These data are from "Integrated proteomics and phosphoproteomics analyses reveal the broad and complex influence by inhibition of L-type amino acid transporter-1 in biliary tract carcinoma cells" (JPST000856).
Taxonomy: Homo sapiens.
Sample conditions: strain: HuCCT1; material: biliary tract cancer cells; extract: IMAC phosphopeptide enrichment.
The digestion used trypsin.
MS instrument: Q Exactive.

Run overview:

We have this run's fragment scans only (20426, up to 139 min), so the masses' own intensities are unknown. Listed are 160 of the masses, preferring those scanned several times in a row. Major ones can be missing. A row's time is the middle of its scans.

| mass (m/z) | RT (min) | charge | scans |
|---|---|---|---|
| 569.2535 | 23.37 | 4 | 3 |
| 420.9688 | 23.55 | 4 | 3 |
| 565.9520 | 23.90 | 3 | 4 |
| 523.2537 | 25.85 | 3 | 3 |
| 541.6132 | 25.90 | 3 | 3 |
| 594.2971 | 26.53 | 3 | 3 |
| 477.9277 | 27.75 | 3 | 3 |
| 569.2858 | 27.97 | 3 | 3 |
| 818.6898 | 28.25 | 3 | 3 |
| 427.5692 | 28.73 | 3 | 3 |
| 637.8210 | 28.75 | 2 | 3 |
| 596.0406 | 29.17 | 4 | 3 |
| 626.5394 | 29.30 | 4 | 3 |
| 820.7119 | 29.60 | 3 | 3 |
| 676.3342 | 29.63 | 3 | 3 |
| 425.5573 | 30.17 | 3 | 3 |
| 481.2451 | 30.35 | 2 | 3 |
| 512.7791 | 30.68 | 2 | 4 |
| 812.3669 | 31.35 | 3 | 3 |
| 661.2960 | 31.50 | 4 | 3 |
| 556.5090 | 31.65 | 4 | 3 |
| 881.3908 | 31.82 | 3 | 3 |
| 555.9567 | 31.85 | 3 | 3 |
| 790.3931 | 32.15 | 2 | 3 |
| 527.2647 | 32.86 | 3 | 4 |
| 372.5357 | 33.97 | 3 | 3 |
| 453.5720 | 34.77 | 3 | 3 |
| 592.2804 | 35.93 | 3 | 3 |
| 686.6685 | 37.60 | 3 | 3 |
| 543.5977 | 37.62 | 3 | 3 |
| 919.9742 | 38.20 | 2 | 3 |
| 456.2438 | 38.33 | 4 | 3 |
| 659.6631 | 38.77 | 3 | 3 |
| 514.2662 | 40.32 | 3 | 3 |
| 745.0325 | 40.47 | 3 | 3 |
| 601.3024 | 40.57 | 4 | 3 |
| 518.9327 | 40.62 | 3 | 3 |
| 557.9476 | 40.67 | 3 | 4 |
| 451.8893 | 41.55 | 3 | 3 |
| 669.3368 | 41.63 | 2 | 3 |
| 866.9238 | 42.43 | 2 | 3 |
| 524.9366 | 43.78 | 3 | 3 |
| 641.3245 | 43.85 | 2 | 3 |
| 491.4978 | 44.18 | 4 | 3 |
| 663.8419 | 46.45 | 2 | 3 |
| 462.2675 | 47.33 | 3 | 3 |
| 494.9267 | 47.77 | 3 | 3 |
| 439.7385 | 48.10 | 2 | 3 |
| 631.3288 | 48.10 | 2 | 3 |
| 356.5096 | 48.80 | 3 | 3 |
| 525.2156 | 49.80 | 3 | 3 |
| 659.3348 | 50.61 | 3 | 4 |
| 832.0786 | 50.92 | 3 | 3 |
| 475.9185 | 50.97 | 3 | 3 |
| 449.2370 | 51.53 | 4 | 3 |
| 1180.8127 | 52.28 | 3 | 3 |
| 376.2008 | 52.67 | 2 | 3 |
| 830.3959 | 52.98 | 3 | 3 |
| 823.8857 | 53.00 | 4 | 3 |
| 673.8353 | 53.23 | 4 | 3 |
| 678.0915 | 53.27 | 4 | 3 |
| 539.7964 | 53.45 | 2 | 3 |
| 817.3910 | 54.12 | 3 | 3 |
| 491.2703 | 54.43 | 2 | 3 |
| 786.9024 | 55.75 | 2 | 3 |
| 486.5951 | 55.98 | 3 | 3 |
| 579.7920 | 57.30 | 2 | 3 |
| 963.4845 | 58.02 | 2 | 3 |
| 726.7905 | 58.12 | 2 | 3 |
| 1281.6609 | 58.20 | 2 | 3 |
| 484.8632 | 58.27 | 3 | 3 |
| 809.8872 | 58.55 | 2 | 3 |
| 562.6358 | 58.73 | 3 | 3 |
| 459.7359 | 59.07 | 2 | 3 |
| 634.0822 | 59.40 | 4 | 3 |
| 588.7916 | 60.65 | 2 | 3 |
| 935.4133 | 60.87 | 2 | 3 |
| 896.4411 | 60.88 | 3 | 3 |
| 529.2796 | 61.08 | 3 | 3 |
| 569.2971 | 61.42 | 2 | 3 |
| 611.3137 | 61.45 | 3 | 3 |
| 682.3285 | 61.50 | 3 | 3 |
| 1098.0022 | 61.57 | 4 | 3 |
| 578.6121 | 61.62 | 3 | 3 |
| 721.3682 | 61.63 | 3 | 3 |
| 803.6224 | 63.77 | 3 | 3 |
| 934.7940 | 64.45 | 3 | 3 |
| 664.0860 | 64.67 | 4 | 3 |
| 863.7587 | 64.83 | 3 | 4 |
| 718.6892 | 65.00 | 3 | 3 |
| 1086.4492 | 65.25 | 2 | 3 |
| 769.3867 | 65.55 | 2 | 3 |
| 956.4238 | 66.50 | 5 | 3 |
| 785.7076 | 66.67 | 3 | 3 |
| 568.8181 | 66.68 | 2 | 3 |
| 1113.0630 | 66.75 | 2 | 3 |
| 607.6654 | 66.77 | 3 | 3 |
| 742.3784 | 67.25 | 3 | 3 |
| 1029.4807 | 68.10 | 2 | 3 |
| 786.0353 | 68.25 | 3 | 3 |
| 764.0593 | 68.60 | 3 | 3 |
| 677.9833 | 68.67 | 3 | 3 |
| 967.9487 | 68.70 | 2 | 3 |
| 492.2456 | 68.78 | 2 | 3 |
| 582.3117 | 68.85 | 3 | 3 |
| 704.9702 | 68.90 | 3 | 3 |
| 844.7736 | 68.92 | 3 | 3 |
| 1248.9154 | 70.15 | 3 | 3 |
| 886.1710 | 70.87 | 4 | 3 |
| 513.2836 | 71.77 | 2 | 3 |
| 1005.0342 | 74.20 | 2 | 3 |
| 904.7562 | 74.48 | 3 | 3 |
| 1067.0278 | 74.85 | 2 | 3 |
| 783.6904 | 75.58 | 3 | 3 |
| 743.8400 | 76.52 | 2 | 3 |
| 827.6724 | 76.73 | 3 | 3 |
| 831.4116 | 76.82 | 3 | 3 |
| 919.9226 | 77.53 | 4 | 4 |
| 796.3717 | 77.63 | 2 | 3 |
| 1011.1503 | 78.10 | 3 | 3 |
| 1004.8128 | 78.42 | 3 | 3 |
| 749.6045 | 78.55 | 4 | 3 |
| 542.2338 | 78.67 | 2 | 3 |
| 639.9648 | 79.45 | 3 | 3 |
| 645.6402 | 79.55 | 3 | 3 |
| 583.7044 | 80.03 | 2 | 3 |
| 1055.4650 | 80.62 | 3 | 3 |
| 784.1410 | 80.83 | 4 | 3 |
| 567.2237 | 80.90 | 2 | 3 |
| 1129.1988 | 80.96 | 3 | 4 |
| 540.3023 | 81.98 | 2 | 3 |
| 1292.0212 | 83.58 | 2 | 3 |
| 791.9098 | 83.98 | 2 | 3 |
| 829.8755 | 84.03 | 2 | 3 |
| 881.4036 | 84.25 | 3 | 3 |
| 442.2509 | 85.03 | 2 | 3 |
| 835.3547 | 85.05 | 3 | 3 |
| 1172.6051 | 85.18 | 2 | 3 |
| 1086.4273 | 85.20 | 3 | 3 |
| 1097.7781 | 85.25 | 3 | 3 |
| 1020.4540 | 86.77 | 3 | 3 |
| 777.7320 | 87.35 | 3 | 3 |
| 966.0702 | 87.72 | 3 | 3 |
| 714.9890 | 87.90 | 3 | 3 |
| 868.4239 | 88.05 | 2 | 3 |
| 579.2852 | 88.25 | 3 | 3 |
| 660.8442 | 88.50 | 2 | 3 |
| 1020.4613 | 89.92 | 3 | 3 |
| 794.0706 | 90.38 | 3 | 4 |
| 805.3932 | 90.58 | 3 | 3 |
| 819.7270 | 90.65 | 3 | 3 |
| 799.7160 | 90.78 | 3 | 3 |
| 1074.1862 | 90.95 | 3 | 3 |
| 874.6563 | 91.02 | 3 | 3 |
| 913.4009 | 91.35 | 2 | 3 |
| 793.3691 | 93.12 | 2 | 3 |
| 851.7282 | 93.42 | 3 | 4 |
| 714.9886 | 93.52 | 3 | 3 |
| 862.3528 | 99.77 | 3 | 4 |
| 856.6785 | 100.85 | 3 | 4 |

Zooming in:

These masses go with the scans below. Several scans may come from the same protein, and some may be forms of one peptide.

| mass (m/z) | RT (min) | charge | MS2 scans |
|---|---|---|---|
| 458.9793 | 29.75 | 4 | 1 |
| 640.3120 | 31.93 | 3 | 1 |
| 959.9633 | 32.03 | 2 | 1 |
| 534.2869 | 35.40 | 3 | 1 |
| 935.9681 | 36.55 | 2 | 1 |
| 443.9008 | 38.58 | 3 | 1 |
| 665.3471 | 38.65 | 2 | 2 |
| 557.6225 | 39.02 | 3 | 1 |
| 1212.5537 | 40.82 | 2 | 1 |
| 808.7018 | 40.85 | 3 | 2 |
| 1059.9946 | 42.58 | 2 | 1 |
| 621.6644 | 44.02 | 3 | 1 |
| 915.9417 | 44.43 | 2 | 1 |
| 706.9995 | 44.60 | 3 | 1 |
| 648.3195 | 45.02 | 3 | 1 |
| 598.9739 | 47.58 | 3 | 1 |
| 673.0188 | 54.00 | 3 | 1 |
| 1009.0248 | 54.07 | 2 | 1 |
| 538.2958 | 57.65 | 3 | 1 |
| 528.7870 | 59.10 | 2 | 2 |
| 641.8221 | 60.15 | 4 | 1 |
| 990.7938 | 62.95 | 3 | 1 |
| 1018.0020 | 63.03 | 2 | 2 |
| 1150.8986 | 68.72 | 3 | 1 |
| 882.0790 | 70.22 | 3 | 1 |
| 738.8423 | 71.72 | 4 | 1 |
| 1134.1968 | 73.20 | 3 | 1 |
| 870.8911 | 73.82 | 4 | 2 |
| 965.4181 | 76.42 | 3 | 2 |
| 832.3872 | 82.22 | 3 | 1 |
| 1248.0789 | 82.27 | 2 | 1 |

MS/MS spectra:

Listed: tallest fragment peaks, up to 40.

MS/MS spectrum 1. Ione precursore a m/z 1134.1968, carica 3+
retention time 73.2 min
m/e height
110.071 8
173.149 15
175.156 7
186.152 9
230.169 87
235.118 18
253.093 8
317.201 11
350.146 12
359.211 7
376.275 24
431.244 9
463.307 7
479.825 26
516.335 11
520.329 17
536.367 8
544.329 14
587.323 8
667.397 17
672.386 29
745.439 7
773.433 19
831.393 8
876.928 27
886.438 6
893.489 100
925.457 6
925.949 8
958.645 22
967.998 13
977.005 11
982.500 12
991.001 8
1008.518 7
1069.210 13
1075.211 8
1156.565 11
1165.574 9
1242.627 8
Peptide: (tmt)-SGGLQTPEC(cam)LS(ph)REGS(ph)PIPHDPEFGSK(tmt) - more likely than not, 80% or (tmt)-SGGLQT(ph)PEC(cam)LSREGS(ph)PIPHDPEFGSK(tmt) - less likely, 5%
Localization is not certain.
Source protein: Forkhead box protein K1 (FOXK1, P85037)
Ion assignments (top candidate): 893.489 is y(6), 230.169 is intact tag, 672.386 is b(5), 376.275 is y(1), 773.433 is b(6), 235.118 is internal PH, 520.329 is y(3), 667.397 is y(4), 544.329 is b(4), 982.500 is b(8)-NH3, 350.146 is internal PHD, 516.335 is a(4), 317.201 is b(1), 431.244 is b(3), 253.093 is internal HD, 110.071 is imm H, 1242.627 is y(9), 745.439 is a(6), 1008.518 is y(7), 463.307 is y(2)

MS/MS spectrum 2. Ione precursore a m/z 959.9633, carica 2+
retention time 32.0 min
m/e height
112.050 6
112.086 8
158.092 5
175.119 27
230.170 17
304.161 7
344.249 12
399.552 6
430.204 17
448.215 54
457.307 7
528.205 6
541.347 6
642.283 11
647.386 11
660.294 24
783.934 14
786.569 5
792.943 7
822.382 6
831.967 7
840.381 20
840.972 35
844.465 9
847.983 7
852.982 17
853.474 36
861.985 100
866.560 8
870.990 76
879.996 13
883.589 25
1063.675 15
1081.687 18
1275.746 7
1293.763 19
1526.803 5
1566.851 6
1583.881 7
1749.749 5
Peptide: (tmt)-RAK(tmt)S(ph)PTPDGS(ph)ER - highly likely, 90%
Source protein: YTH domain-containing protein 1 (YTHDC1, Q96MU7)
Ion assignments: 175.119 is y(1), 883.589 is b(4)-H3PO4, 840.381 is y(8)-H3PO4, 1293.763 is b(8)-H3PO4, 1081.687 is b(6)-H3PO4, 430.204 is y(4)-H3PO4, 230.170 is intact tag, 642.283 is y(6)-H3PO4, 647.386 is b(8)-H3PO4++, 112.086 is imm R-NH3, 457.307 is b(2), 304.161 is y(2), 541.347 is b(6)-H3PO4++, 786.569 is a(3), 158.092 is y(1)-NH3

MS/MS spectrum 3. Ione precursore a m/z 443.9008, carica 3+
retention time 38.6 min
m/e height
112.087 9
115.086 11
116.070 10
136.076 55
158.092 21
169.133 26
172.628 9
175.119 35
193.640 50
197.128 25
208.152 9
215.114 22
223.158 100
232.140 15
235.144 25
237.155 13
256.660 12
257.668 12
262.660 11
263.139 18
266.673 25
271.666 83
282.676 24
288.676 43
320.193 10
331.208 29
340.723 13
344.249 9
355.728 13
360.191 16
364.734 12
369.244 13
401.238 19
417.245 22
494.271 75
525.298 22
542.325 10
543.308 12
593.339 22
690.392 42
Peptide: (tmt)-RSS(ph)PVYVGR - highly likely, 95%
Source protein: Protein-glutamine gamma-glutamyltransferase 2 (TGM2, P21980)
Ion assignments: 271.666 is b(3)-H3PO4++, 494.271 is y(4), 136.076 is imm Y, 193.640 is b(1)++, 690.392 is y(6), 175.119 is y(1), 331.208 is y(3), 169.133 is internal PV-CO, 235.144 is internal VY-CO, 197.128 is internal PV, 593.339 is y(5), 215.114 is y(2)-NH3, 158.092 is y(1)-NH3, 263.139 is internal VY, 360.191 is internal PVY, 232.140 is y(2), 237.155 is b(2)++, 542.325 is b(3)-H3PO4, 320.193 is b(4)-H3PO4++, 112.087 is imm R-NH3

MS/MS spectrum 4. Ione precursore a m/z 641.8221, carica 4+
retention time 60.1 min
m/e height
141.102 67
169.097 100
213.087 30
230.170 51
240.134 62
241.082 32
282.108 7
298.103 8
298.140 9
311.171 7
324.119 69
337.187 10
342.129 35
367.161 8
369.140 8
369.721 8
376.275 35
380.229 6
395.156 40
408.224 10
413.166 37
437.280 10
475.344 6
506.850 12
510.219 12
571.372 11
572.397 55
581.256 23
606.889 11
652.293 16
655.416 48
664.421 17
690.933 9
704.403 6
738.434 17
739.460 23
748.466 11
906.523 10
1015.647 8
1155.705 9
Peptide: (ac)-S(ph)ETAPAAPAAPAPAEK(tmt)T(ph)PVK(tmt) - more likely than not, 65% or (ac)-SET(ph)APAAPAAPAPAEK(tmt)T(ph)PVK(tmt) - less likely, 20%
Localization is not certain.
Source protein: Histone H1.4 (H1-4, P10412)
Ion assignments (top candidate): 240.134 is internal APA, 572.397 is y(3), 230.170 is intact tag, 655.416 is y(8)-H3PO4++, 413.166 is b(4)-H3PO4, 376.275 is y(1), 342.129 is b(3)-H3PO4, 241.082 is b(2)-H3PO4, 581.256 is b(6)-H3PO4, 739.460 is y(10)-H3PO4++, 652.293 is b(7)-H3PO4, 510.219 is b(5)-H3PO4, 506.850 is y(5)-H3PO4++, 571.372 is y(6)-H3PO4++, 606.889 is y(7)-H3PO4++, 337.187 is internal PAAP, 408.224 is internal PAAPA, 298.140 is internal PAE, 690.933 is y(9)-H3PO4++, 311.171 is internal APAA, 475.344 is y(2), 704.403 is y(8)++

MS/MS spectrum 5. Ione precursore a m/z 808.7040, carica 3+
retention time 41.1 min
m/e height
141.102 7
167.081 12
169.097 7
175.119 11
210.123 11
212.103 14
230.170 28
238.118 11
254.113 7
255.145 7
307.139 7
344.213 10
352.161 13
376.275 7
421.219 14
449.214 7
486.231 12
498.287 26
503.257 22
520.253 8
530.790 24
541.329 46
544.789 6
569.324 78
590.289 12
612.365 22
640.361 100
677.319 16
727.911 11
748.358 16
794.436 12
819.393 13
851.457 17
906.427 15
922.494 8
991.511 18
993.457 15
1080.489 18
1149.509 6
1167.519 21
Peptide: (tmt)-GGPGAAPGGAS(ph)PASSSSAASSPSSGR - almost certain, 99%
Source protein: Krueppel-like factor 16 (KLF16, Q9BXK1)
Ion assignments: 640.361 is b(6), 569.324 is b(5), 541.329 is a(5), 230.170 is intact tag, 498.287 is b(4), 503.257 is y(5), 612.365 is a(6), 1167.519 is y(13), 1080.489 is y(12), 991.511 is b(11)-H3PO4, 851.457 is b(9), 748.358 is y(8), 677.319 is y(7), 906.427 is y(10), 993.457 is y(11), 212.103 is internal GPG, 819.393 is y(9), 590.289 is y(6), 794.436 is b(8), 486.231 is y(5)-NH3, 175.119 is y(1), 344.213 is b(2), 922.494 is b(10), 169.097 is internal AP, 141.102 is internal AP-CO, 1149.509 is y(13)-H2O

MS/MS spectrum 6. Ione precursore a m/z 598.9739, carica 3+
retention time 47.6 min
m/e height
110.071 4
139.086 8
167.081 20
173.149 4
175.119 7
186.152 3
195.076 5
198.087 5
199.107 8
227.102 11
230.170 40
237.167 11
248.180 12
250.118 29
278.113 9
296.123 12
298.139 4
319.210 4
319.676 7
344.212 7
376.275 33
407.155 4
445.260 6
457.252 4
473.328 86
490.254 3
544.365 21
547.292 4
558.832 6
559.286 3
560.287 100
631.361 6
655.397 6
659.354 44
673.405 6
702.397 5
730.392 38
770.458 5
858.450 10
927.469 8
Peptide: (tmt)-NTDVAQS(ph)PEAPK(tmt) - almost certain, 99%
Source protein: Ribosome-binding protein 1 (RRBP1, Q9P2E9)
Ion assignments: 560.287 is b(3), 473.328 is y(2), 659.354 is b(4), 230.170 is intact tag, 730.392 is b(5), 376.275 is y(1), 544.365 is y(3), 227.102 is internal PE, 237.167 is y(2)++, 858.450 is b(6), 927.469 is b(7)-H3PO4, 199.107 is internal PE-CO, 344.212 is b(1), 655.397 is y(4)-H2O, 631.361 is a(4), 445.260 is b(2), 673.405 is y(4), 770.458 is y(5), 702.397 is a(5), 298.139 is internal PEA

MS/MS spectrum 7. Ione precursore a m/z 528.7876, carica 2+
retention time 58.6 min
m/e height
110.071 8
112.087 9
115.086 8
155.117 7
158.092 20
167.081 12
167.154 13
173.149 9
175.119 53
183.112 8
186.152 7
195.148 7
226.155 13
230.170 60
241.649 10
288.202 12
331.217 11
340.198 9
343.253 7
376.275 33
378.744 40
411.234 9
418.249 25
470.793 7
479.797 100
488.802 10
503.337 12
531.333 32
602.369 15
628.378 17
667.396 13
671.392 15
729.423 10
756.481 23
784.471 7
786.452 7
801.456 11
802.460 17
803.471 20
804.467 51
Peptide: (tmt)-TSLAS(ph)LR - highly likely, 85% or (tmt)-TSIAS(ph)LR - less likely, 10%
The I/L forms fit the peaks equally well.
Source protein: Junctophilin-1 (JPH1, Q9HDC5) (or a close relative)
Ion assignments (top candidate): 479.797 is precursor-H3PO4++, 230.170 is intact tag, 175.119 is y(1), 531.333 is b(3), 418.249 is b(2), 158.092 is y(1)-NH3, 628.378 is y(6)-H3PO4, 602.369 is b(4), 671.392 is b(5)-H3PO4, 503.337 is a(3), 288.202 is y(2), 331.217 is b(1), 112.087 is imm R-NH3, 784.471 is b(6)-H3PO4

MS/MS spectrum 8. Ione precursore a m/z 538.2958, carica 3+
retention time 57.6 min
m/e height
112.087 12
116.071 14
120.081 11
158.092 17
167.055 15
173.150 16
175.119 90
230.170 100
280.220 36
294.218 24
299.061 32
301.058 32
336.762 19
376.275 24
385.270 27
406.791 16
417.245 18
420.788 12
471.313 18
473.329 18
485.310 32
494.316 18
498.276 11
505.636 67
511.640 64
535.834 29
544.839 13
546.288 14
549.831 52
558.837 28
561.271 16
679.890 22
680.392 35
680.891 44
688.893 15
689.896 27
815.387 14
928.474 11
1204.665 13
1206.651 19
Peptide: (tmt)-K(tmt)LS(ph)AEELER - almost certain, 99%
Source protein: Pre-mRNA-splicing factor CWC25 homolog (CWC25, Q9NXE8)
Ion assignments: 230.170 is intact tag, 175.119 is y(1), 505.636 is precursor-H3PO4+++, 549.831 is b(6)-H3PO4++, 485.310 is b(5)-H3PO4++, 385.270 is b(3)-H3PO4++, 294.218 is b(1)++, 417.245 is y(3), 158.092 is y(1)-NH3, 546.288 is y(4), 815.387 is y(7)-H3PO4, 420.788 is b(4)-H3PO4++, 112.087 is imm R-NH3, 928.474 is y(8)-H3PO4

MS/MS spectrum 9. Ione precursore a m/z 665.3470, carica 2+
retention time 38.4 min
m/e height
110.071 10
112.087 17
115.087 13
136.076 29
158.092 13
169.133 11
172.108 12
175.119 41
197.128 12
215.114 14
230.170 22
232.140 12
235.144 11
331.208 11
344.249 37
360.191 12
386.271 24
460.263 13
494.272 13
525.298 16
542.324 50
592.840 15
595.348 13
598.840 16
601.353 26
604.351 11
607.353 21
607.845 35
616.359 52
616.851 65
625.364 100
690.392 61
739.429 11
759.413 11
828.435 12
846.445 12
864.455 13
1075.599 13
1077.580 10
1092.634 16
Same neutral mass as scan 3, at another charge and at about the same time. The peaks in common include that scan's y(1), y(2), y(3), y(4) and y(6).
Peptide: (tmt)-RSS(ph)PVYVGR - almost certain, 98%
Source protein: Protein-glutamine gamma-glutamyltransferase 2 (TGM2, P21980)
Ion assignments: 690.392 is y(6), 616.359 is precursor-H3PO4++, 542.324 is b(3)-H3PO4, 175.119 is y(1), 136.076 is imm Y, 386.271 is b(1), 230.170 is intact tag, 112.087 is imm R-NH3, 215.114 is y(2)-NH3, 158.092 is y(1)-NH3, 494.272 is y(4), 846.445 is y(8)-H3PO4, 360.191 is internal PVY, 232.140 is y(2), 759.413 is y(7)-H3PO4, 331.208 is y(3)

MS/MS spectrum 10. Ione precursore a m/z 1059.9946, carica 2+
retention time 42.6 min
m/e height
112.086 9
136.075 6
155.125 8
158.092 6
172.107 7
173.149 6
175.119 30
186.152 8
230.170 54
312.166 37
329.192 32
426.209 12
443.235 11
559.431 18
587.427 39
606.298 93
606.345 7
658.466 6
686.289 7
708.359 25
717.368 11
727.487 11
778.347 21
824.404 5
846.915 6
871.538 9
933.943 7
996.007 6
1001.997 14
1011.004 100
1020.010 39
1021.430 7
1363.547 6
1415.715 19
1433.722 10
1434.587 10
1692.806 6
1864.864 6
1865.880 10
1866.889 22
Peptide: (tmt)-K(tmt)ASGS(ph)ENEGDYNPGR - more likely than not, 65% or (tmt)-K(tmt)AS(ph)GSENEGDYNPGR - less likely, 35%
Localization is not certain.
Source protein: DNA topoisomerase 2-beta (TOP2B, Q02880)
Ion assignments (top candidate): 1011.004 is precursor-H3PO4++, 606.298 is y(5), 230.170 is intact tag, 587.427 is b(1), 312.166 is y(3)-NH3, 329.192 is y(3), 175.119 is y(1), 708.359 is b(10)-H3PO4++, 778.347 is y(7), 1415.715 is b(10)-H3PO4, 559.431 is a(1), 426.209 is y(4)-NH3, 727.487 is b(3)-H2O, 443.235 is y(4), 1434.587 is y(14)-H3PO4, 871.538 is b(5)-H3PO4, 112.086 is imm R-NH3, 1021.430 is y(9), 1692.806 is b(12)-H3PO4, 846.915 is b(12)-H3PO4++, 658.466 is b(2), 136.075 is imm Y, 1363.547 is y(13)-H3PO4, 158.092 is y(1)-NH3

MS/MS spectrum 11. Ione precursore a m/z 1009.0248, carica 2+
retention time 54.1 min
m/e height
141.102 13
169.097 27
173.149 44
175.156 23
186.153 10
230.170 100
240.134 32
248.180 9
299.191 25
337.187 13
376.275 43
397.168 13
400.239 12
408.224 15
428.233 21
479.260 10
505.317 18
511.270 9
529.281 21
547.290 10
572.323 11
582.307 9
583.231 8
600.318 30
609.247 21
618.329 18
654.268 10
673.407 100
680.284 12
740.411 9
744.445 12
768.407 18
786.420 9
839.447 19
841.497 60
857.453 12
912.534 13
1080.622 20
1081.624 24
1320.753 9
Peptide: (tmt)-S(ph)ETAPAAPAAPAPAEK(tmt) - almost certain, 99%
Source protein: Histone H1.4 (H1-4, P10412)
Ion assignments: 230.170 is intact tag, 673.407 is y(4), 841.497 is y(6), 376.275 is y(1), 240.134 is internal APA, 600.318 is b(4)-H3PO4, 169.097 is internal AP, 1081.624 is y(9) isotope, 609.247 is b(3)-H2O, 428.233 is b(2)-H3PO4, 529.281 is b(3)-H3PO4, 1080.622 is y(9), 839.447 is b(7)-H3PO4, 768.407 is b(6)-H3PO4, 505.317 is y(2), 408.224 is internal PAAPA, 397.168 is b(1), 337.187 is internal PAAP, 141.102 is internal AP-CO, 912.534 is y(7), 744.445 is y(5), 680.284 is b(4)-H2O, 479.260 is internal PAAPAA

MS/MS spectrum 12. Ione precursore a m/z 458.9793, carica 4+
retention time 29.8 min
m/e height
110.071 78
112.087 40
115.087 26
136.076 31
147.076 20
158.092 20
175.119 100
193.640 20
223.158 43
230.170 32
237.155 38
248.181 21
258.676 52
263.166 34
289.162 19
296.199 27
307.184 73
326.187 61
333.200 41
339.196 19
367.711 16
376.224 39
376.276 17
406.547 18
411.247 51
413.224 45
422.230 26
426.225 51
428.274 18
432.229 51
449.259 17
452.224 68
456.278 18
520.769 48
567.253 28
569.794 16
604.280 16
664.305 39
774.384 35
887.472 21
Peptide: (tmt)-IRHDSSDTS(ph)PPRR - about even, 60% or (tmt)-IRHDSSDT(ph)SPPRR - less likely, 25%
Localization is not certain.
Source protein: BUD13 homolog (BUD13, Q9BRD0)
Ion assignments (top candidate): 175.119 is y(1), 110.071 is imm H, 411.247 is y(3)-NH3, 520.769 is b(7)++, 112.087 is imm R-NH3, 376.224 is b(4)++, 263.166 is y(4)++, 230.170 is intact tag, 158.092 is y(1)-NH3, 428.274 is y(3), 367.711 is b(4)-NH3++

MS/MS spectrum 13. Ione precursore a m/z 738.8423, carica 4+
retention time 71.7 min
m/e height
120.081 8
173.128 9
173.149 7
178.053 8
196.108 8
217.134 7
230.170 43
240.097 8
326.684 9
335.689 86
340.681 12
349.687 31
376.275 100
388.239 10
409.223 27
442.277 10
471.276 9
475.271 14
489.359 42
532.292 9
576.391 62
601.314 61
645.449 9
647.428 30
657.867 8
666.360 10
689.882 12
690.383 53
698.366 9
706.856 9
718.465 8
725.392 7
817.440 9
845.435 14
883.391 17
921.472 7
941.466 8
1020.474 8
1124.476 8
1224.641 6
Peptide: (tmt)-TGSGS(ph)PFAGNS(ph)PAREGEQDAASLK(tmt) - almost certain, 99%
Source protein: Zinc finger CCCH domain-containing protein 4 (ZC3H4, Q9UPT8)
Ion assignments: 376.275 is y(1), 576.391 is y(3), 601.314 is b(5)-H3PO4, 230.170 is intact tag, 489.359 is y(2), 647.428 is y(4), 845.435 is b(7)-H3PO4, 475.271 is b(3), 388.239 is b(2), 532.292 is b(4), 698.366 is b(6)-H3PO4, 120.081 is imm F, 718.465 is y(5)

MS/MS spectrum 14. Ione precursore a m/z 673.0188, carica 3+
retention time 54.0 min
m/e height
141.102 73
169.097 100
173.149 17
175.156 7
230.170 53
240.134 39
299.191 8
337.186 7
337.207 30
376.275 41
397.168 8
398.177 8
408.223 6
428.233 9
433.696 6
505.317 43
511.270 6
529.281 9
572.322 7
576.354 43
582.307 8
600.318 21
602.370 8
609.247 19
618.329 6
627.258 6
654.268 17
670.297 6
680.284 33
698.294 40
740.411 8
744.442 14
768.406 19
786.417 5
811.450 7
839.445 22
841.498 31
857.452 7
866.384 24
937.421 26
The same neutral mass as scan 11, at another charge and at about the same time. Shared peaks include scan 11's b(1), y(1), y(2), y(5) and y(6).
Peptide: (tmt)-S(ph)ETAPAAPAAPAPAEK(tmt) - almost certain, 98%
Source protein: Histone H1.4 (H1-4, P10412)
Ion assignments: 169.097 is internal AP, 141.102 is internal AP-CO, 230.170 is intact tag, 505.317 is y(2), 576.354 is y(3), 376.275 is y(1), 698.294 is b(4), 240.134 is internal APA, 680.284 is b(4)-H2O, 841.498 is y(6), 337.207 is y(4)++, 937.421 is b(7), 866.384 is b(6), 839.445 is b(7)-H3PO4, 600.318 is b(4)-H3PO4, 609.247 is b(3)-H2O, 768.406 is b(6)-H3PO4, 744.442 is y(5), 529.281 is b(3)-H3PO4, 428.233 is b(2)-H3PO4, 397.168 is b(1), 337.186 is internal PAAP, 627.258 is b(3), 670.297 is a(4), 408.223 is internal PAAPA

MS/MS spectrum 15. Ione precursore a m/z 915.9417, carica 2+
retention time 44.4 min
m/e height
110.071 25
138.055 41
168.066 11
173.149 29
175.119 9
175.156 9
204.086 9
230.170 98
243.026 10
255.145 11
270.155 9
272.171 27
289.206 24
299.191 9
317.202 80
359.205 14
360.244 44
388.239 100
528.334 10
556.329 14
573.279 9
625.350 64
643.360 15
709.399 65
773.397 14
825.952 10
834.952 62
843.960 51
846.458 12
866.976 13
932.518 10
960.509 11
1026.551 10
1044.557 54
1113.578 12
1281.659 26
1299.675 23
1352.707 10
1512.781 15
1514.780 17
Peptide: (tmt)-SAPASPT(ph)HPGLM(ox)SPR - highly likely, 90% or (tmt)-SAPAS(ph)PTHPGLM(ox)SPR - less likely, 5%
Localization is not certain.
Source protein: Forkhead box protein K1 (FOXK1, P85037)
Ion assignments (top candidate): 388.239 is b(2), 230.170 is intact tag, 317.202 is b(1), 709.399 is y(7)-CH4SO, 625.350 is b(5)-H2O, 360.244 is a(2), 272.171 is y(2), 110.071 is imm H, 289.206 is a(1), 643.360 is b(5), 773.397 is y(7), 556.329 is b(4), 359.205 is y(3), 846.458 is y(8)-CH4SO, 255.145 is y(2)-NH3, 960.509 is b(8)-H3PO4, 528.334 is a(4), 175.119 is y(1)

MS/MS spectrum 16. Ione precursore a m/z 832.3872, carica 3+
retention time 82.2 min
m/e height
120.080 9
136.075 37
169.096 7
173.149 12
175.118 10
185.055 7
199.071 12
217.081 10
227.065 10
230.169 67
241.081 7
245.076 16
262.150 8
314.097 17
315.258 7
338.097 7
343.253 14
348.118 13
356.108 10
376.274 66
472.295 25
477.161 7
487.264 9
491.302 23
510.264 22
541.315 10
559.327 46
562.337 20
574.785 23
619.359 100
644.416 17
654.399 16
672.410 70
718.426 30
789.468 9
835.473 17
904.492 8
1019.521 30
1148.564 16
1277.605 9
Peptide: (tmt)-LESLYS(ph)DEEDESAVGADK(tmt) - almost certain, 99%
Source protein: Solute carrier family 12 member 4 (SLC12A4, Q9UP95)
Ion assignments: 619.359 is y(4), 672.410 is b(4), 230.169 is intact tag, 376.274 is y(1), 559.327 is b(3), 136.075 is imm Y, 1019.521 is b(7)-H3PO4, 718.426 is y(5), 472.295 is b(2), 491.302 is y(2), 562.337 is y(3), 644.416 is a(4), 835.473 is b(5), 245.076 is internal DE, 1148.564 is b(8)-H3PO4, 654.399 is b(4)-H2O, 343.253 is b(1), 199.071 is internal ES-H2O, 217.081 is internal ES, 541.315 is b(3)-H2O, 227.065 is internal DE-H2O, 789.468 is y(6), 1277.605 is b(9)-H3PO4, 904.492 is b(6)-H3PO4, 315.258 is a(1)

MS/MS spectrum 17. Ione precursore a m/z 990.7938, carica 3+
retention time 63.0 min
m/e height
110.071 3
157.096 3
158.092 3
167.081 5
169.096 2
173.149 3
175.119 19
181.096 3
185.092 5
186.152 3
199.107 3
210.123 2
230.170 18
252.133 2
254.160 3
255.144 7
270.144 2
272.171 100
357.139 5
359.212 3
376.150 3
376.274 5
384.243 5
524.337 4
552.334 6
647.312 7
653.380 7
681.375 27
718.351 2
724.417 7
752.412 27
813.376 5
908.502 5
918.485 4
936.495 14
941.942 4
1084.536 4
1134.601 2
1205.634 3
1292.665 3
Peptide: (tmt)-PGPAEAPSPTASPSGDAS(ph)PPATAPYDPR - more likely than not, 70% or (tmt)-PGPAEAPSPTASPS(ph)GDASPPATAPYDPR - less likely, 15%
Localization is not certain.
Source protein: Zinc finger CCCH domain-containing protein 4 (ZC3H4, Q9UPT8)
Ion assignments (top candidate): 272.171 is y(2), 752.412 is b(6), 681.375 is b(5), 175.119 is y(1), 230.170 is intact tag, 936.495 is b(8), 653.380 is a(5), 647.312 is y(5), 255.144 is y(2)-NH3, 724.417 is a(6), 552.334 is b(4), 167.081 is internal PS-H2O, 185.092 is internal PS, 908.502 is a(8), 357.139 is internal PSGD, 384.243 is b(2), 524.337 is a(4), 918.485 is b(8)-H2O, 1084.536 is y(10), 158.092 is y(1)-NH3, 1292.665 is b(12), 181.096 is internal PT-H2O, 1205.634 is b(11), 199.107 is internal PT, 254.160 is y(2)-H2O, 376.150 is internal PYD, 157.096 is internal PS-CO, 718.351 is y(6), 1134.601 is b(10), 270.144 is internal PTA, 169.096 is internal PA, 252.133 is internal PTA-H2O

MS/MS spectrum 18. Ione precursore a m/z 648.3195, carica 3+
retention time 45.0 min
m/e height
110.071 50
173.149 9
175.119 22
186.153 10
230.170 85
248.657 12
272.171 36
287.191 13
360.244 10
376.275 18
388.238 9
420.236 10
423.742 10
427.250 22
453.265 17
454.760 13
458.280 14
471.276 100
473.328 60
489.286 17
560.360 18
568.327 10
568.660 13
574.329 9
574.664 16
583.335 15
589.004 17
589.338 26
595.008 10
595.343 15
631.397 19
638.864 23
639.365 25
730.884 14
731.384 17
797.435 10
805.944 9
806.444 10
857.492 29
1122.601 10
Peptide: (tmt)-GTT(ph)PPRS(ph)PEASPK(tmt) - almost certain, 99%
Source protein: Junctophilin-1 (JPH1, Q9HDC5)
Ion assignments: 471.276 is b(3)-H3PO4, 230.170 is intact tag, 473.328 is y(2), 272.171 is y(3)-NH3++, 857.492 is y(6), 639.365 is y(10)-H3PO4++ isotope, 638.864 is y(10)-H3PO4++, 631.397 is y(4), 376.275 is y(1), 560.360 is y(3), 287.191 is b(1), 360.244 is a(2), 568.327 is b(4)-H3PO4, 388.238 is b(2)

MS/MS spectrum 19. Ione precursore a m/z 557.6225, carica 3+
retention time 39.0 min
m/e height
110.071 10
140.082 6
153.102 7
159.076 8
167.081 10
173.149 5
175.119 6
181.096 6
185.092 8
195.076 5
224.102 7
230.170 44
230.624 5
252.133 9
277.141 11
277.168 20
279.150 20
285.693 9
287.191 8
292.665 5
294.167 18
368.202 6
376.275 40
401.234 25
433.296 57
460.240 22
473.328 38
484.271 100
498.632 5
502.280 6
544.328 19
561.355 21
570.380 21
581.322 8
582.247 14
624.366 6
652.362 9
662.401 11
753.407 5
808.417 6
Peptide: (tmt)-GNT(ph)PATGTTQGK(tmt) - almost certain, 98%
Source protein: Ribosome-binding protein 1 (RRBP1, Q9P2E9)
Ion assignments: 484.271 is b(3)-H3PO4, 433.296 is y(2), 230.170 is intact tag, 376.275 is y(1), 401.234 is b(2), 561.355 is y(3), 544.328 is y(3)-NH3, 582.247 is b(3), 662.401 is y(4), 652.362 is b(5)-H3PO4, 287.191 is b(1), 159.076 is internal TG, 581.322 is b(4)-H3PO4, 753.407 is b(6)-H3PO4

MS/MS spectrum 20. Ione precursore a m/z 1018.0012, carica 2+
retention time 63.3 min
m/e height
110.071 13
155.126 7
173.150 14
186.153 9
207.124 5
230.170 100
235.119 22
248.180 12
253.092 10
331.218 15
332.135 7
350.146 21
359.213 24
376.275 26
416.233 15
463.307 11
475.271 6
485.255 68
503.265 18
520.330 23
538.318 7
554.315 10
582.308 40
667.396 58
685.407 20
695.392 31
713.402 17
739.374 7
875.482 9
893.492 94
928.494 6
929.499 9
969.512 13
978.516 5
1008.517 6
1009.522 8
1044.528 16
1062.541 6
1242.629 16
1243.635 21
Peptide: (tmt)-EGS(ph)PIPHDPEFGSK(tmt) - almost certain, 99%
Source protein: Forkhead box protein K1 (FOXK1, P85037)
Ion assignments: 230.170 is intact tag, 893.492 is y(6), 485.255 is b(3)-H3PO4, 667.396 is y(4), 582.308 is b(4)-H3PO4, 695.392 is b(5)-H3PO4, 376.275 is y(1), 359.213 is b(1), 520.330 is y(3), 235.119 is internal PH, 350.146 is internal PHD, 1243.635 is y(9) isotope, 1044.528 is b(8)-H3PO4, 1242.629 is y(9), 331.218 is a(1), 416.233 is b(2), 110.071 is imm H, 463.307 is y(2), 253.092 is internal HD, 929.499 is b(7)-H3PO4, 875.482 is y(6)-H2O, 1008.517 is y(7), 207.124 is internal PH-CO

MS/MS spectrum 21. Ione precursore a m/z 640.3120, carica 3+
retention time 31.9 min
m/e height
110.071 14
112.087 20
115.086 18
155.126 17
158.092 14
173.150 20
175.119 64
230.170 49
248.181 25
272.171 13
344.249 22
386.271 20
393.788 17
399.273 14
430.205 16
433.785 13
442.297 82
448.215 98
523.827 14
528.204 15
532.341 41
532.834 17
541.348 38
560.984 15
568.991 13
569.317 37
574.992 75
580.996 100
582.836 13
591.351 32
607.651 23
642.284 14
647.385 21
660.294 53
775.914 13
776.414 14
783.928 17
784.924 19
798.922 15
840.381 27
Peptide: (tmt)-RAK(tmt)S(ph)PT(ph)PDGSER - highly likely, 85%
Source protein: YTH domain-containing protein 1 (YTHDC1, Q96MU7)
Ion assignments: 448.215 is y(4), 442.297 is b(4)-H3PO4++, 175.119 is y(1), 660.294 is y(6), 230.170 is intact tag, 840.381 is y(8)-H3PO4, 607.651 is precursor-H3PO4+++, 386.271 is b(1), 112.087 is imm R-NH3, 430.205 is y(4)-H2O, 399.273 is b(3)-NH3++, 158.092 is y(1)-NH3, 642.284 is y(6)-H2O

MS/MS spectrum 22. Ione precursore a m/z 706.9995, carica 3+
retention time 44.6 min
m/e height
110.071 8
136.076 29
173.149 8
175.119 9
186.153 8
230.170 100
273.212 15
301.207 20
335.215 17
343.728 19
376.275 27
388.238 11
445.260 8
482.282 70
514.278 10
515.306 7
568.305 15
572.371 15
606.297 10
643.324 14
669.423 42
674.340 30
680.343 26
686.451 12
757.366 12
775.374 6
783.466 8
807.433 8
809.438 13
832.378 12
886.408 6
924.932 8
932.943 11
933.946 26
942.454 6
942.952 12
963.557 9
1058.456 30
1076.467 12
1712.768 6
Peptide: (tmt)-ASGS(ph)ENEGDYNPGRK(tmt) - almost certain, 99%
Source protein: DNA topoisomerase 2-beta (TOP2B, Q02880)
Ion assignments: 230.170 is intact tag, 482.282 is y(6)++, 669.423 is y(4)-NH3, 1058.456 is b(9)-H3PO4, 674.340 is precursor-H3PO4+++, 136.076 is imm Y, 376.275 is y(1), 301.207 is b(1), 343.728 is y(4)++, 335.215 is y(4)-NH3++, 572.371 is y(3)-NH3, 273.212 is a(1), 568.305 is y(8)++, 643.324 is b(5)-H3PO4, 757.366 is b(6)-H3PO4, 686.451 is y(4), 388.238 is b(2), 514.278 is b(4)-H3PO4, 963.557 is y(6), 445.260 is b(3), 783.466 is y(5)-NH3, 886.408 is b(7)-H3PO4

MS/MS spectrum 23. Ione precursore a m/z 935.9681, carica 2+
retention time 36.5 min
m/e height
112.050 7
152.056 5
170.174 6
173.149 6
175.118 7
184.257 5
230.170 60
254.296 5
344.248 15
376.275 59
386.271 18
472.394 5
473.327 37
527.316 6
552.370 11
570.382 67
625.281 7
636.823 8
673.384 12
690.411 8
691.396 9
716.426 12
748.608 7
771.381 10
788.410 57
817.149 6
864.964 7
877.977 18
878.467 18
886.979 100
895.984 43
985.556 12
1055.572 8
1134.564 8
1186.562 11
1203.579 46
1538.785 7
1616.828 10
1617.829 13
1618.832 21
Peptide: (tmt)-RASEDTTSGS(ph)PPK(tmt) - highly likely, 95%
Source protein: Apoptosis inhibitor 5 (API5, Q9BZZ5)
Ion assignments: 886.979 is precursor-H3PO4++, 570.382 is y(3), 230.170 is intact tag, 376.275 is y(1), 788.410 is b(5), 1203.579 is b(10)-H3PO4, 473.327 is y(2), 386.271 is b(1), 985.556 is y(8)-H3PO4, 673.384 is b(4), 552.370 is y(3)-H2O, 771.381 is b(5)-NH3, 1134.564 is b(9), 527.316 is b(3)-NH3

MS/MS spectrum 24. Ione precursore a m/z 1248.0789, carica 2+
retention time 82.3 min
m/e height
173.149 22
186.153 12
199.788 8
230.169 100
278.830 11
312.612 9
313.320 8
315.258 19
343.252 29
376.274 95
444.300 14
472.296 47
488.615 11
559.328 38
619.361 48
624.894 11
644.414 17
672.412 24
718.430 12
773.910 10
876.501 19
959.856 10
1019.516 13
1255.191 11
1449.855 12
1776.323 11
The same neutral mass as scan 16, in a different charge state and at about the same time. The peaks in common include that scan's b(1), b(2), b(3), b(4), y(1), y(4) and y(5).
Peptide: (tmt)-LESLYS(ph)DEEDESAVGADK(tmt) - highly likely, 95%
Source protein: Solute carrier family 12 member 4 (SLC12A4, Q9UP95)
Ion assignments: 230.169 is intact tag, 376.274 is y(1), 619.361 is y(4), 472.296 is b(2), 559.328 is b(3), 343.252 is b(1), 672.412 is b(4), 876.501 is y(7), 315.258 is a(1), 644.414 is a(4), 444.300 is a(2), 1019.516 is b(7)-H3PO4, 718.430 is y(5)

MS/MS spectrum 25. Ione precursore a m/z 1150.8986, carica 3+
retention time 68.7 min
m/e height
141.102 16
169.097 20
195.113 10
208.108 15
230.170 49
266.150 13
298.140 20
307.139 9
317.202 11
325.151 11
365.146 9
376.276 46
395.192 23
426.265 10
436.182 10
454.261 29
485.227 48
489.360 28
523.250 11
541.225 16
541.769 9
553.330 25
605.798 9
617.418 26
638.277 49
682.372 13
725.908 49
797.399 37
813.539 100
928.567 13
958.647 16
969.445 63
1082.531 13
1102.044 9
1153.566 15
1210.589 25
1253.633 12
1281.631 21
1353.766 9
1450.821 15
Peptide: (tmt)-SHVEDGDIAGAPASS(ph)PEAPPAEQDPVQLK(tmt) - more likely than not, 80% or (tmt)-SHVEDGDIAGAPAS(ph)SPEAPPAEQDPVQLK(tmt) - less likely, 20%
Localization is not certain.
Source protein: Ribosome-binding protein 1 (RRBP1, Q9P2E9)
Ion assignments (top candidate): 813.539 is y(5), 969.445 is b(7), 725.908 is y(11)++, 230.170 is intact tag, 638.277 is internal PPAEQD, 485.227 is b(7)++, 376.276 is y(1), 797.399 is b(5), 454.261 is b(2), 489.360 is y(2), 617.418 is y(3), 1210.589 is b(10), 553.330 is b(3), 395.192 is internal PEAP, 1281.631 is b(11), 169.097 is internal AP, 298.140 is internal PEA, 541.225 is internal PAEQD, 141.102 is internal AP-CO, 1153.566 is b(9), 1450.821 is y(11), 928.567 is y(6), 266.150 is internal APP, 682.372 is b(4), 1082.531 is b(8), 1253.633 is a(11), 523.250 is internal PPAEQ, 317.202 is b(1), 426.265 is a(2), 195.113 is internal PP, 1353.766 is y(10), 605.798 is b(10)++, 541.769 is b(8)++

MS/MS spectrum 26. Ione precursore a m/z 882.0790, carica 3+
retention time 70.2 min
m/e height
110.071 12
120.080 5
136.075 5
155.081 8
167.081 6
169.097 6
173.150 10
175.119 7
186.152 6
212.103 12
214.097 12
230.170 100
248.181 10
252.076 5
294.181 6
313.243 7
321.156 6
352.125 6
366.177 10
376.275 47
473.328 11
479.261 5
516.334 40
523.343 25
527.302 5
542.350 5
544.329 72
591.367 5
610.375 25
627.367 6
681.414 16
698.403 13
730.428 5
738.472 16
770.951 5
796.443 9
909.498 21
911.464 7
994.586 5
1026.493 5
Peptide: unassigned

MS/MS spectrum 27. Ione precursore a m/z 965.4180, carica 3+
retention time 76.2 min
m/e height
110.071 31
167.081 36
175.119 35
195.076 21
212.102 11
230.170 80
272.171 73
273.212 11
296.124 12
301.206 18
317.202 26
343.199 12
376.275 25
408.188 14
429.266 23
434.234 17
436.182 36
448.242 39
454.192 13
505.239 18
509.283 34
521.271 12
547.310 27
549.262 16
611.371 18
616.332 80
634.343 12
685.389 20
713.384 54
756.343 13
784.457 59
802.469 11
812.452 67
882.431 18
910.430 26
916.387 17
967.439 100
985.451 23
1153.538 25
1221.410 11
Peptide: no peptide assigned

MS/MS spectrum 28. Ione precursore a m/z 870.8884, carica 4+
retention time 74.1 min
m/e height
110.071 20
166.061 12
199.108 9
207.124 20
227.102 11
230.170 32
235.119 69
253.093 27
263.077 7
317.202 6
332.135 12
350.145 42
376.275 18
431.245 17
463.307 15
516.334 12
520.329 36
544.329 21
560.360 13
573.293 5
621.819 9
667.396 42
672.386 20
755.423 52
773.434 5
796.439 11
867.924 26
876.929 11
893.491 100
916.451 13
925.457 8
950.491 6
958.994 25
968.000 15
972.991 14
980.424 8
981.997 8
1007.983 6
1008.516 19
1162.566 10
Against scan 20, the neutral mass is about 1445.54 Da heavier. Shared peaks include scan 20's y(1), y(2), y(3), y(4), y(6) and y(7).
Peptide: (tmt)-SGGLQT(ph)PEC(cam)LS(ph)REGS(ph)PIPHDPEFGSK(tmt) - about even, 55%
Source protein: Forkhead box protein K1 (FOXK1, P85037), if the peptide is right
Ion assignments: 893.491 is y(6), 235.119 is internal PH, 755.423 is b(6)-H3PO4, 350.145 is internal PHD, 667.396 is y(4), 520.329 is y(3), 230.170 is intact tag, 253.093 is internal HD, 544.329 is b(4), 110.071 is imm H, 672.386 is b(5), 207.124 is internal PH-CO, 1008.516 is y(7), 376.275 is y(1), 431.245 is b(3), 463.307 is y(2), 516.334 is a(4), 796.439 is y(5), 227.102 is internal PE, 621.819 is y(9)++, 199.108 is internal PE-CO, 317.202 is b(1), 573.293 is y(8)++

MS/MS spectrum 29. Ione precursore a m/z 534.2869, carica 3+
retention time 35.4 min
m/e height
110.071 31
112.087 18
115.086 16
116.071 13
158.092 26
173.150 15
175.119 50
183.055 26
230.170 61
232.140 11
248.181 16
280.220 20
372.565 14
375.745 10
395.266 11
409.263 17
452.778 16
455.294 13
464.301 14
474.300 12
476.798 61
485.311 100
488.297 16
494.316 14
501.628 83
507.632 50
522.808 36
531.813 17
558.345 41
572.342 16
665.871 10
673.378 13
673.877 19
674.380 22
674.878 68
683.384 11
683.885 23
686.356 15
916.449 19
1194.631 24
Peptide: (tmt)-K(tmt)TESAS(ph)VQGR - almost certain, 99%
Source protein: Ribosome-binding protein 1 (RRBP1, Q9P2E9)
Ion assignments: 501.628 is precursor-H3PO4+++, 230.170 is intact tag, 175.119 is y(1), 522.808 is b(6)-H3PO4++, 158.092 is y(1)-NH3, 916.449 is y(9)-H3PO4, 112.087 is imm R-NH3, 409.263 is b(3)++, 488.297 is b(5)++, 572.342 is b(7)-H3PO4++, 452.778 is b(4)++, 686.356 is y(7)-H3PO4, 232.140 is y(2)

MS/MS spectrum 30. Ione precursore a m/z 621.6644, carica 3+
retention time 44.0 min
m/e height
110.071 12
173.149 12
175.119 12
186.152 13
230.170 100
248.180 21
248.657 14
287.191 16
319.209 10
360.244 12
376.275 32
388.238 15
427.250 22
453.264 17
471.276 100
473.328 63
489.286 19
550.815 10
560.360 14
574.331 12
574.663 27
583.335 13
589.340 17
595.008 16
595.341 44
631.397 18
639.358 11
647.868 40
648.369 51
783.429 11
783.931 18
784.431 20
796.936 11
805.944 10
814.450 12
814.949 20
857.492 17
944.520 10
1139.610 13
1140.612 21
Compared with scan 18, the neutral mass is about 79.97 Da lighter. Recurring here: that scan's b(1), b(2), y(1), y(2), y(3), y(4) and y(6).
Peptide: (tmt)-GTT(ph)PPRSPEASPK(tmt) - highly likely, 95%
Source protein: Junctophilin-1 (JPH1, Q9HDC5)
Ion assignments: 471.276 is b(3)-H3PO4, 230.170 is intact tag, 473.328 is y(2), 648.369 is y(10)++ isotope, 647.868 is y(10)++, 376.275 is y(1), 631.397 is y(4), 857.492 is y(6), 287.191 is b(1), 388.238 is b(2), 560.360 is y(3), 360.244 is a(2), 639.358 is y(10)-NH3++, 550.815 is y(8)++, 944.520 is y(7)

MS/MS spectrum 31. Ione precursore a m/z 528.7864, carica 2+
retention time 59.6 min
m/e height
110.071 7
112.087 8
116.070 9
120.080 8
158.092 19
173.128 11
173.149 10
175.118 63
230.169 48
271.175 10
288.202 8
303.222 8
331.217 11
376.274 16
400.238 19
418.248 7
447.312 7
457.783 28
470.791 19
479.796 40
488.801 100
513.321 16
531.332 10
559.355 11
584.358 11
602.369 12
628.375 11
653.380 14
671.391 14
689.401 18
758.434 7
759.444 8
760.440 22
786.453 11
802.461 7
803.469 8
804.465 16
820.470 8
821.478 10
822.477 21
Same precursor as scan 7. A modification may sit on another residue here, which would move the fragments between the two sites. The peaks in common include scan 7's b(1), y(1) and y(2).
Peptide: (tmt)-TS(ph)LASLR - more likely than not, 70% or (tmt)-TSLAS(ph)LR - less likely, 15% or (tmt)-TS(ph)IASLR - less likely, 10%
Source protein: Junctophilin-1 (JPH1, Q9HDC5) (or a close relative)
Ion assignments (top candidate): 175.118 is y(1), 230.169 is intact tag, 479.796 is precursor-H3PO4++, 400.238 is b(2)-H3PO4, 158.092 is y(1)-NH3, 513.321 is b(3)-H3PO4, 671.391 is b(5)-H3PO4, 584.358 is b(4)-H3PO4, 559.355 is y(5), 628.375 is y(6)-H3PO4, 331.217 is b(1), 271.175 is y(2)-NH3, 112.087 is imm R-NH3, 288.202 is y(2), 303.222 is a(1)

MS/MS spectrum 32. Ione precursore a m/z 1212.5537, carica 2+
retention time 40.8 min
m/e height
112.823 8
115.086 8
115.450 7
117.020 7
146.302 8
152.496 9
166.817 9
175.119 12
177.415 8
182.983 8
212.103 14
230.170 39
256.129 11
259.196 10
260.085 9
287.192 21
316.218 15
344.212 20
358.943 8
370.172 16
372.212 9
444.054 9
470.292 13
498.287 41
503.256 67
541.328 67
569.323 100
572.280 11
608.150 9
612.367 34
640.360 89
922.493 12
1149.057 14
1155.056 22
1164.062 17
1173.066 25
The same neutral mass as scan 5, in a different charge state and at about the same time. A modification may sit on another residue here, which would move the fragments between the two sites. The peaks in common include scan 5's b(2), b(4), b(5), b(6), b(10), y(1) and y(5).
Peptide: (tmt)-GGPGAAPGGASPASSSSAASS(ph)PSSGR - more likely than not, 65% or (tmt)-GGPGAAPGGAS(ph)PASSSSAASSPSSGR - less likely, 15%
Localization is not certain.
Source protein: Krueppel-like factor 16 (KLF16, Q9BXK1), if the peptide is right
Ion assignments (top candidate): 569.323 is b(5), 640.360 is b(6), 541.328 is a(5), 503.256 is y(5), 498.287 is b(4), 230.170 is intact tag, 612.367 is a(6), 287.192 is b(1), 344.212 is b(2), 370.172 is internal PGGAS, 316.218 is a(2), 212.103 is internal GPG, 470.292 is a(4), 175.119 is y(1), 922.493 is b(10), 256.129 is internal ASP, 572.280 is y(6)-H3PO4, 259.196 is a(1)

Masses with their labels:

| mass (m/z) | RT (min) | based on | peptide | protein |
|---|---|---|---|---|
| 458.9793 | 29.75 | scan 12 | (tmt)-IRHDSSDTS(ph)PPRR (site uncertain) | BUD13 |
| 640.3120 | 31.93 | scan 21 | (tmt)-RAK(tmt)S(ph)PT(ph)PDGSER | YTHDC1 |
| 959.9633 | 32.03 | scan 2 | (tmt)-RAK(tmt)S(ph)PTPDGS(ph)ER | YTHDC1 |
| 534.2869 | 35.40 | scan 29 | (tmt)-K(tmt)TESAS(ph)VQGR | RRBP1 |
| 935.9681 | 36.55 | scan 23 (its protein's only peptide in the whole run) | (tmt)-RASEDTTSGS(ph)PPK(tmt) | API5 (rests on one peptide) |
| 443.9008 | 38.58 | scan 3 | (tmt)-RSS(ph)PVYVGR | TGM2 |
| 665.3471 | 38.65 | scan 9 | (tmt)-RSS(ph)PVYVGR | TGM2 |
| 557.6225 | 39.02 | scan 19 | (tmt)-GNT(ph)PATGTTQGK(tmt) | RRBP1 |
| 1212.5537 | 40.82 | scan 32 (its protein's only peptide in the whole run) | (tmt)-GGPGAAPGGASPASSSSAASS(ph)PSSGR (uncertain) | KLF16, if the peptide is right (rests on one peptide) |
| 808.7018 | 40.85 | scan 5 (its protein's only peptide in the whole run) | (tmt)-GGPGAAPGGAS(ph)PASSSSAASSPSSGR | KLF16 (rests on one peptide) |
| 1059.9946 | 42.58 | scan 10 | (tmt)-K(tmt)ASGS(ph)ENEGDYNPGR (site uncertain) | TOP2B |
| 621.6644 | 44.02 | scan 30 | (tmt)-GTT(ph)PPRSPEASPK(tmt) | JPH1 |
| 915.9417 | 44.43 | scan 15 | (tmt)-SAPASPT(ph)HPGLM(ox)SPR (site uncertain) | FOXK1 |
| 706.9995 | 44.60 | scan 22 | (tmt)-ASGS(ph)ENEGDYNPGRK(tmt) | TOP2B |
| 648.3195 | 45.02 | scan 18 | (tmt)-GTT(ph)PPRS(ph)PEASPK(tmt) | JPH1 |
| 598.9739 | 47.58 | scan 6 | (tmt)-NTDVAQS(ph)PEAPK(tmt) | RRBP1 |
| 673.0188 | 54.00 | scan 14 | (tmt)-S(ph)ETAPAAPAAPAPAEK(tmt) | H1-4 |
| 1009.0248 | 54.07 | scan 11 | (tmt)-S(ph)ETAPAAPAAPAPAEK(tmt) | H1-4 |
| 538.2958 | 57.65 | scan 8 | (tmt)-K(tmt)LS(ph)AEELER | CWC25 |
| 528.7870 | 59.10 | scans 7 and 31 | (tmt)-TSLAS(ph)LR | JPH1 (or a close relative) |
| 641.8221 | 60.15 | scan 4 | (ac)-S(ph)ETAPAAPAAPAPAEK(tmt)T(ph)PVK(tmt) (site uncertain) | H1-4 |
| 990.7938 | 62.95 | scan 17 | (tmt)-PGPAEAPSPTASPSGDAS(ph)PPATAPYDPR (site uncertain) | ZC3H4 |
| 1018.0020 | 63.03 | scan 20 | (tmt)-EGS(ph)PIPHDPEFGSK(tmt) | FOXK1 |
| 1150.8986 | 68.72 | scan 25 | (tmt)-SHVEDGDIAGAPASS(ph)PEAPPAEQDPVQLK(tmt) (site uncertain) | RRBP1 |
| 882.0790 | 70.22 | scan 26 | unlabelled | - |
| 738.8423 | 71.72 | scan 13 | (tmt)-TGSGS(ph)PFAGNS(ph)PAREGEQDAASLK(tmt) | ZC3H4 |
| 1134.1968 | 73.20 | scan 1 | (tmt)-SGGLQTPEC(cam)LS(ph)REGS(ph)PIPHDPEFGSK(tmt) (site uncertain) | FOXK1 |
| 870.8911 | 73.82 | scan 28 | (tmt)-SGGLQT(ph)PEC(cam)LS(ph)REGS(ph)PIPHDPEFGSK(tmt) (uncertain) | FOXK1, if the peptide is right |
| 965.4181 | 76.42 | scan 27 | unlabelled | - |
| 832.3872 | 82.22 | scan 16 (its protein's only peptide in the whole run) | (tmt)-LESLYS(ph)DEEDESAVGADK(tmt) | SLC12A4 (rests on one peptide) |
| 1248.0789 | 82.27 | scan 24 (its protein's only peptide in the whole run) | (tmt)-LESLYS(ph)DEEDESAVGADK(tmt) | SLC12A4 (rests on one peptide) |

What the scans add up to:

- Scans 1, 15 and 20: 3 peptides of Forkhead box protein K1 (FOXK1, P85037). These scans cover residues 416-456 of its 733 residues. Scan 28 may belong here too.
- Scans 4, 11 and 14: 2 peptides of Histone H1.4 (H1-4, P10412). These scans cover residues 2-21 of its 219 residues.
- Scans 6, 19, 25 and 29: 4 peptides of Ribosome-binding protein 1 (RRBP1, Q9P2E9). These scans cover residues 189-200, 599-620 and 1263-1291 of its 1410 residues.
- Scans 7, 18, 30 and 31: 2 peptides of Junctophilin-1 (JPH1, Q9HDC5). These scans cover residues 161-167 and 459-471 of its 661 residues. 1 of the peptides could also come from a close relative.
- Scans 10 and 22: 2 peptides of DNA topoisomerase 2-beta (TOP2B, Q02880). These scans cover residues 1548-1563 of its 1626 residues.
- Scans 13 and 17: 2 peptides of Zinc finger CCCH domain-containing protein 4 (ZC3H4, Q9UPT8). These scans cover residues 1097-1124 and 1265-1288 of its 1303 residues.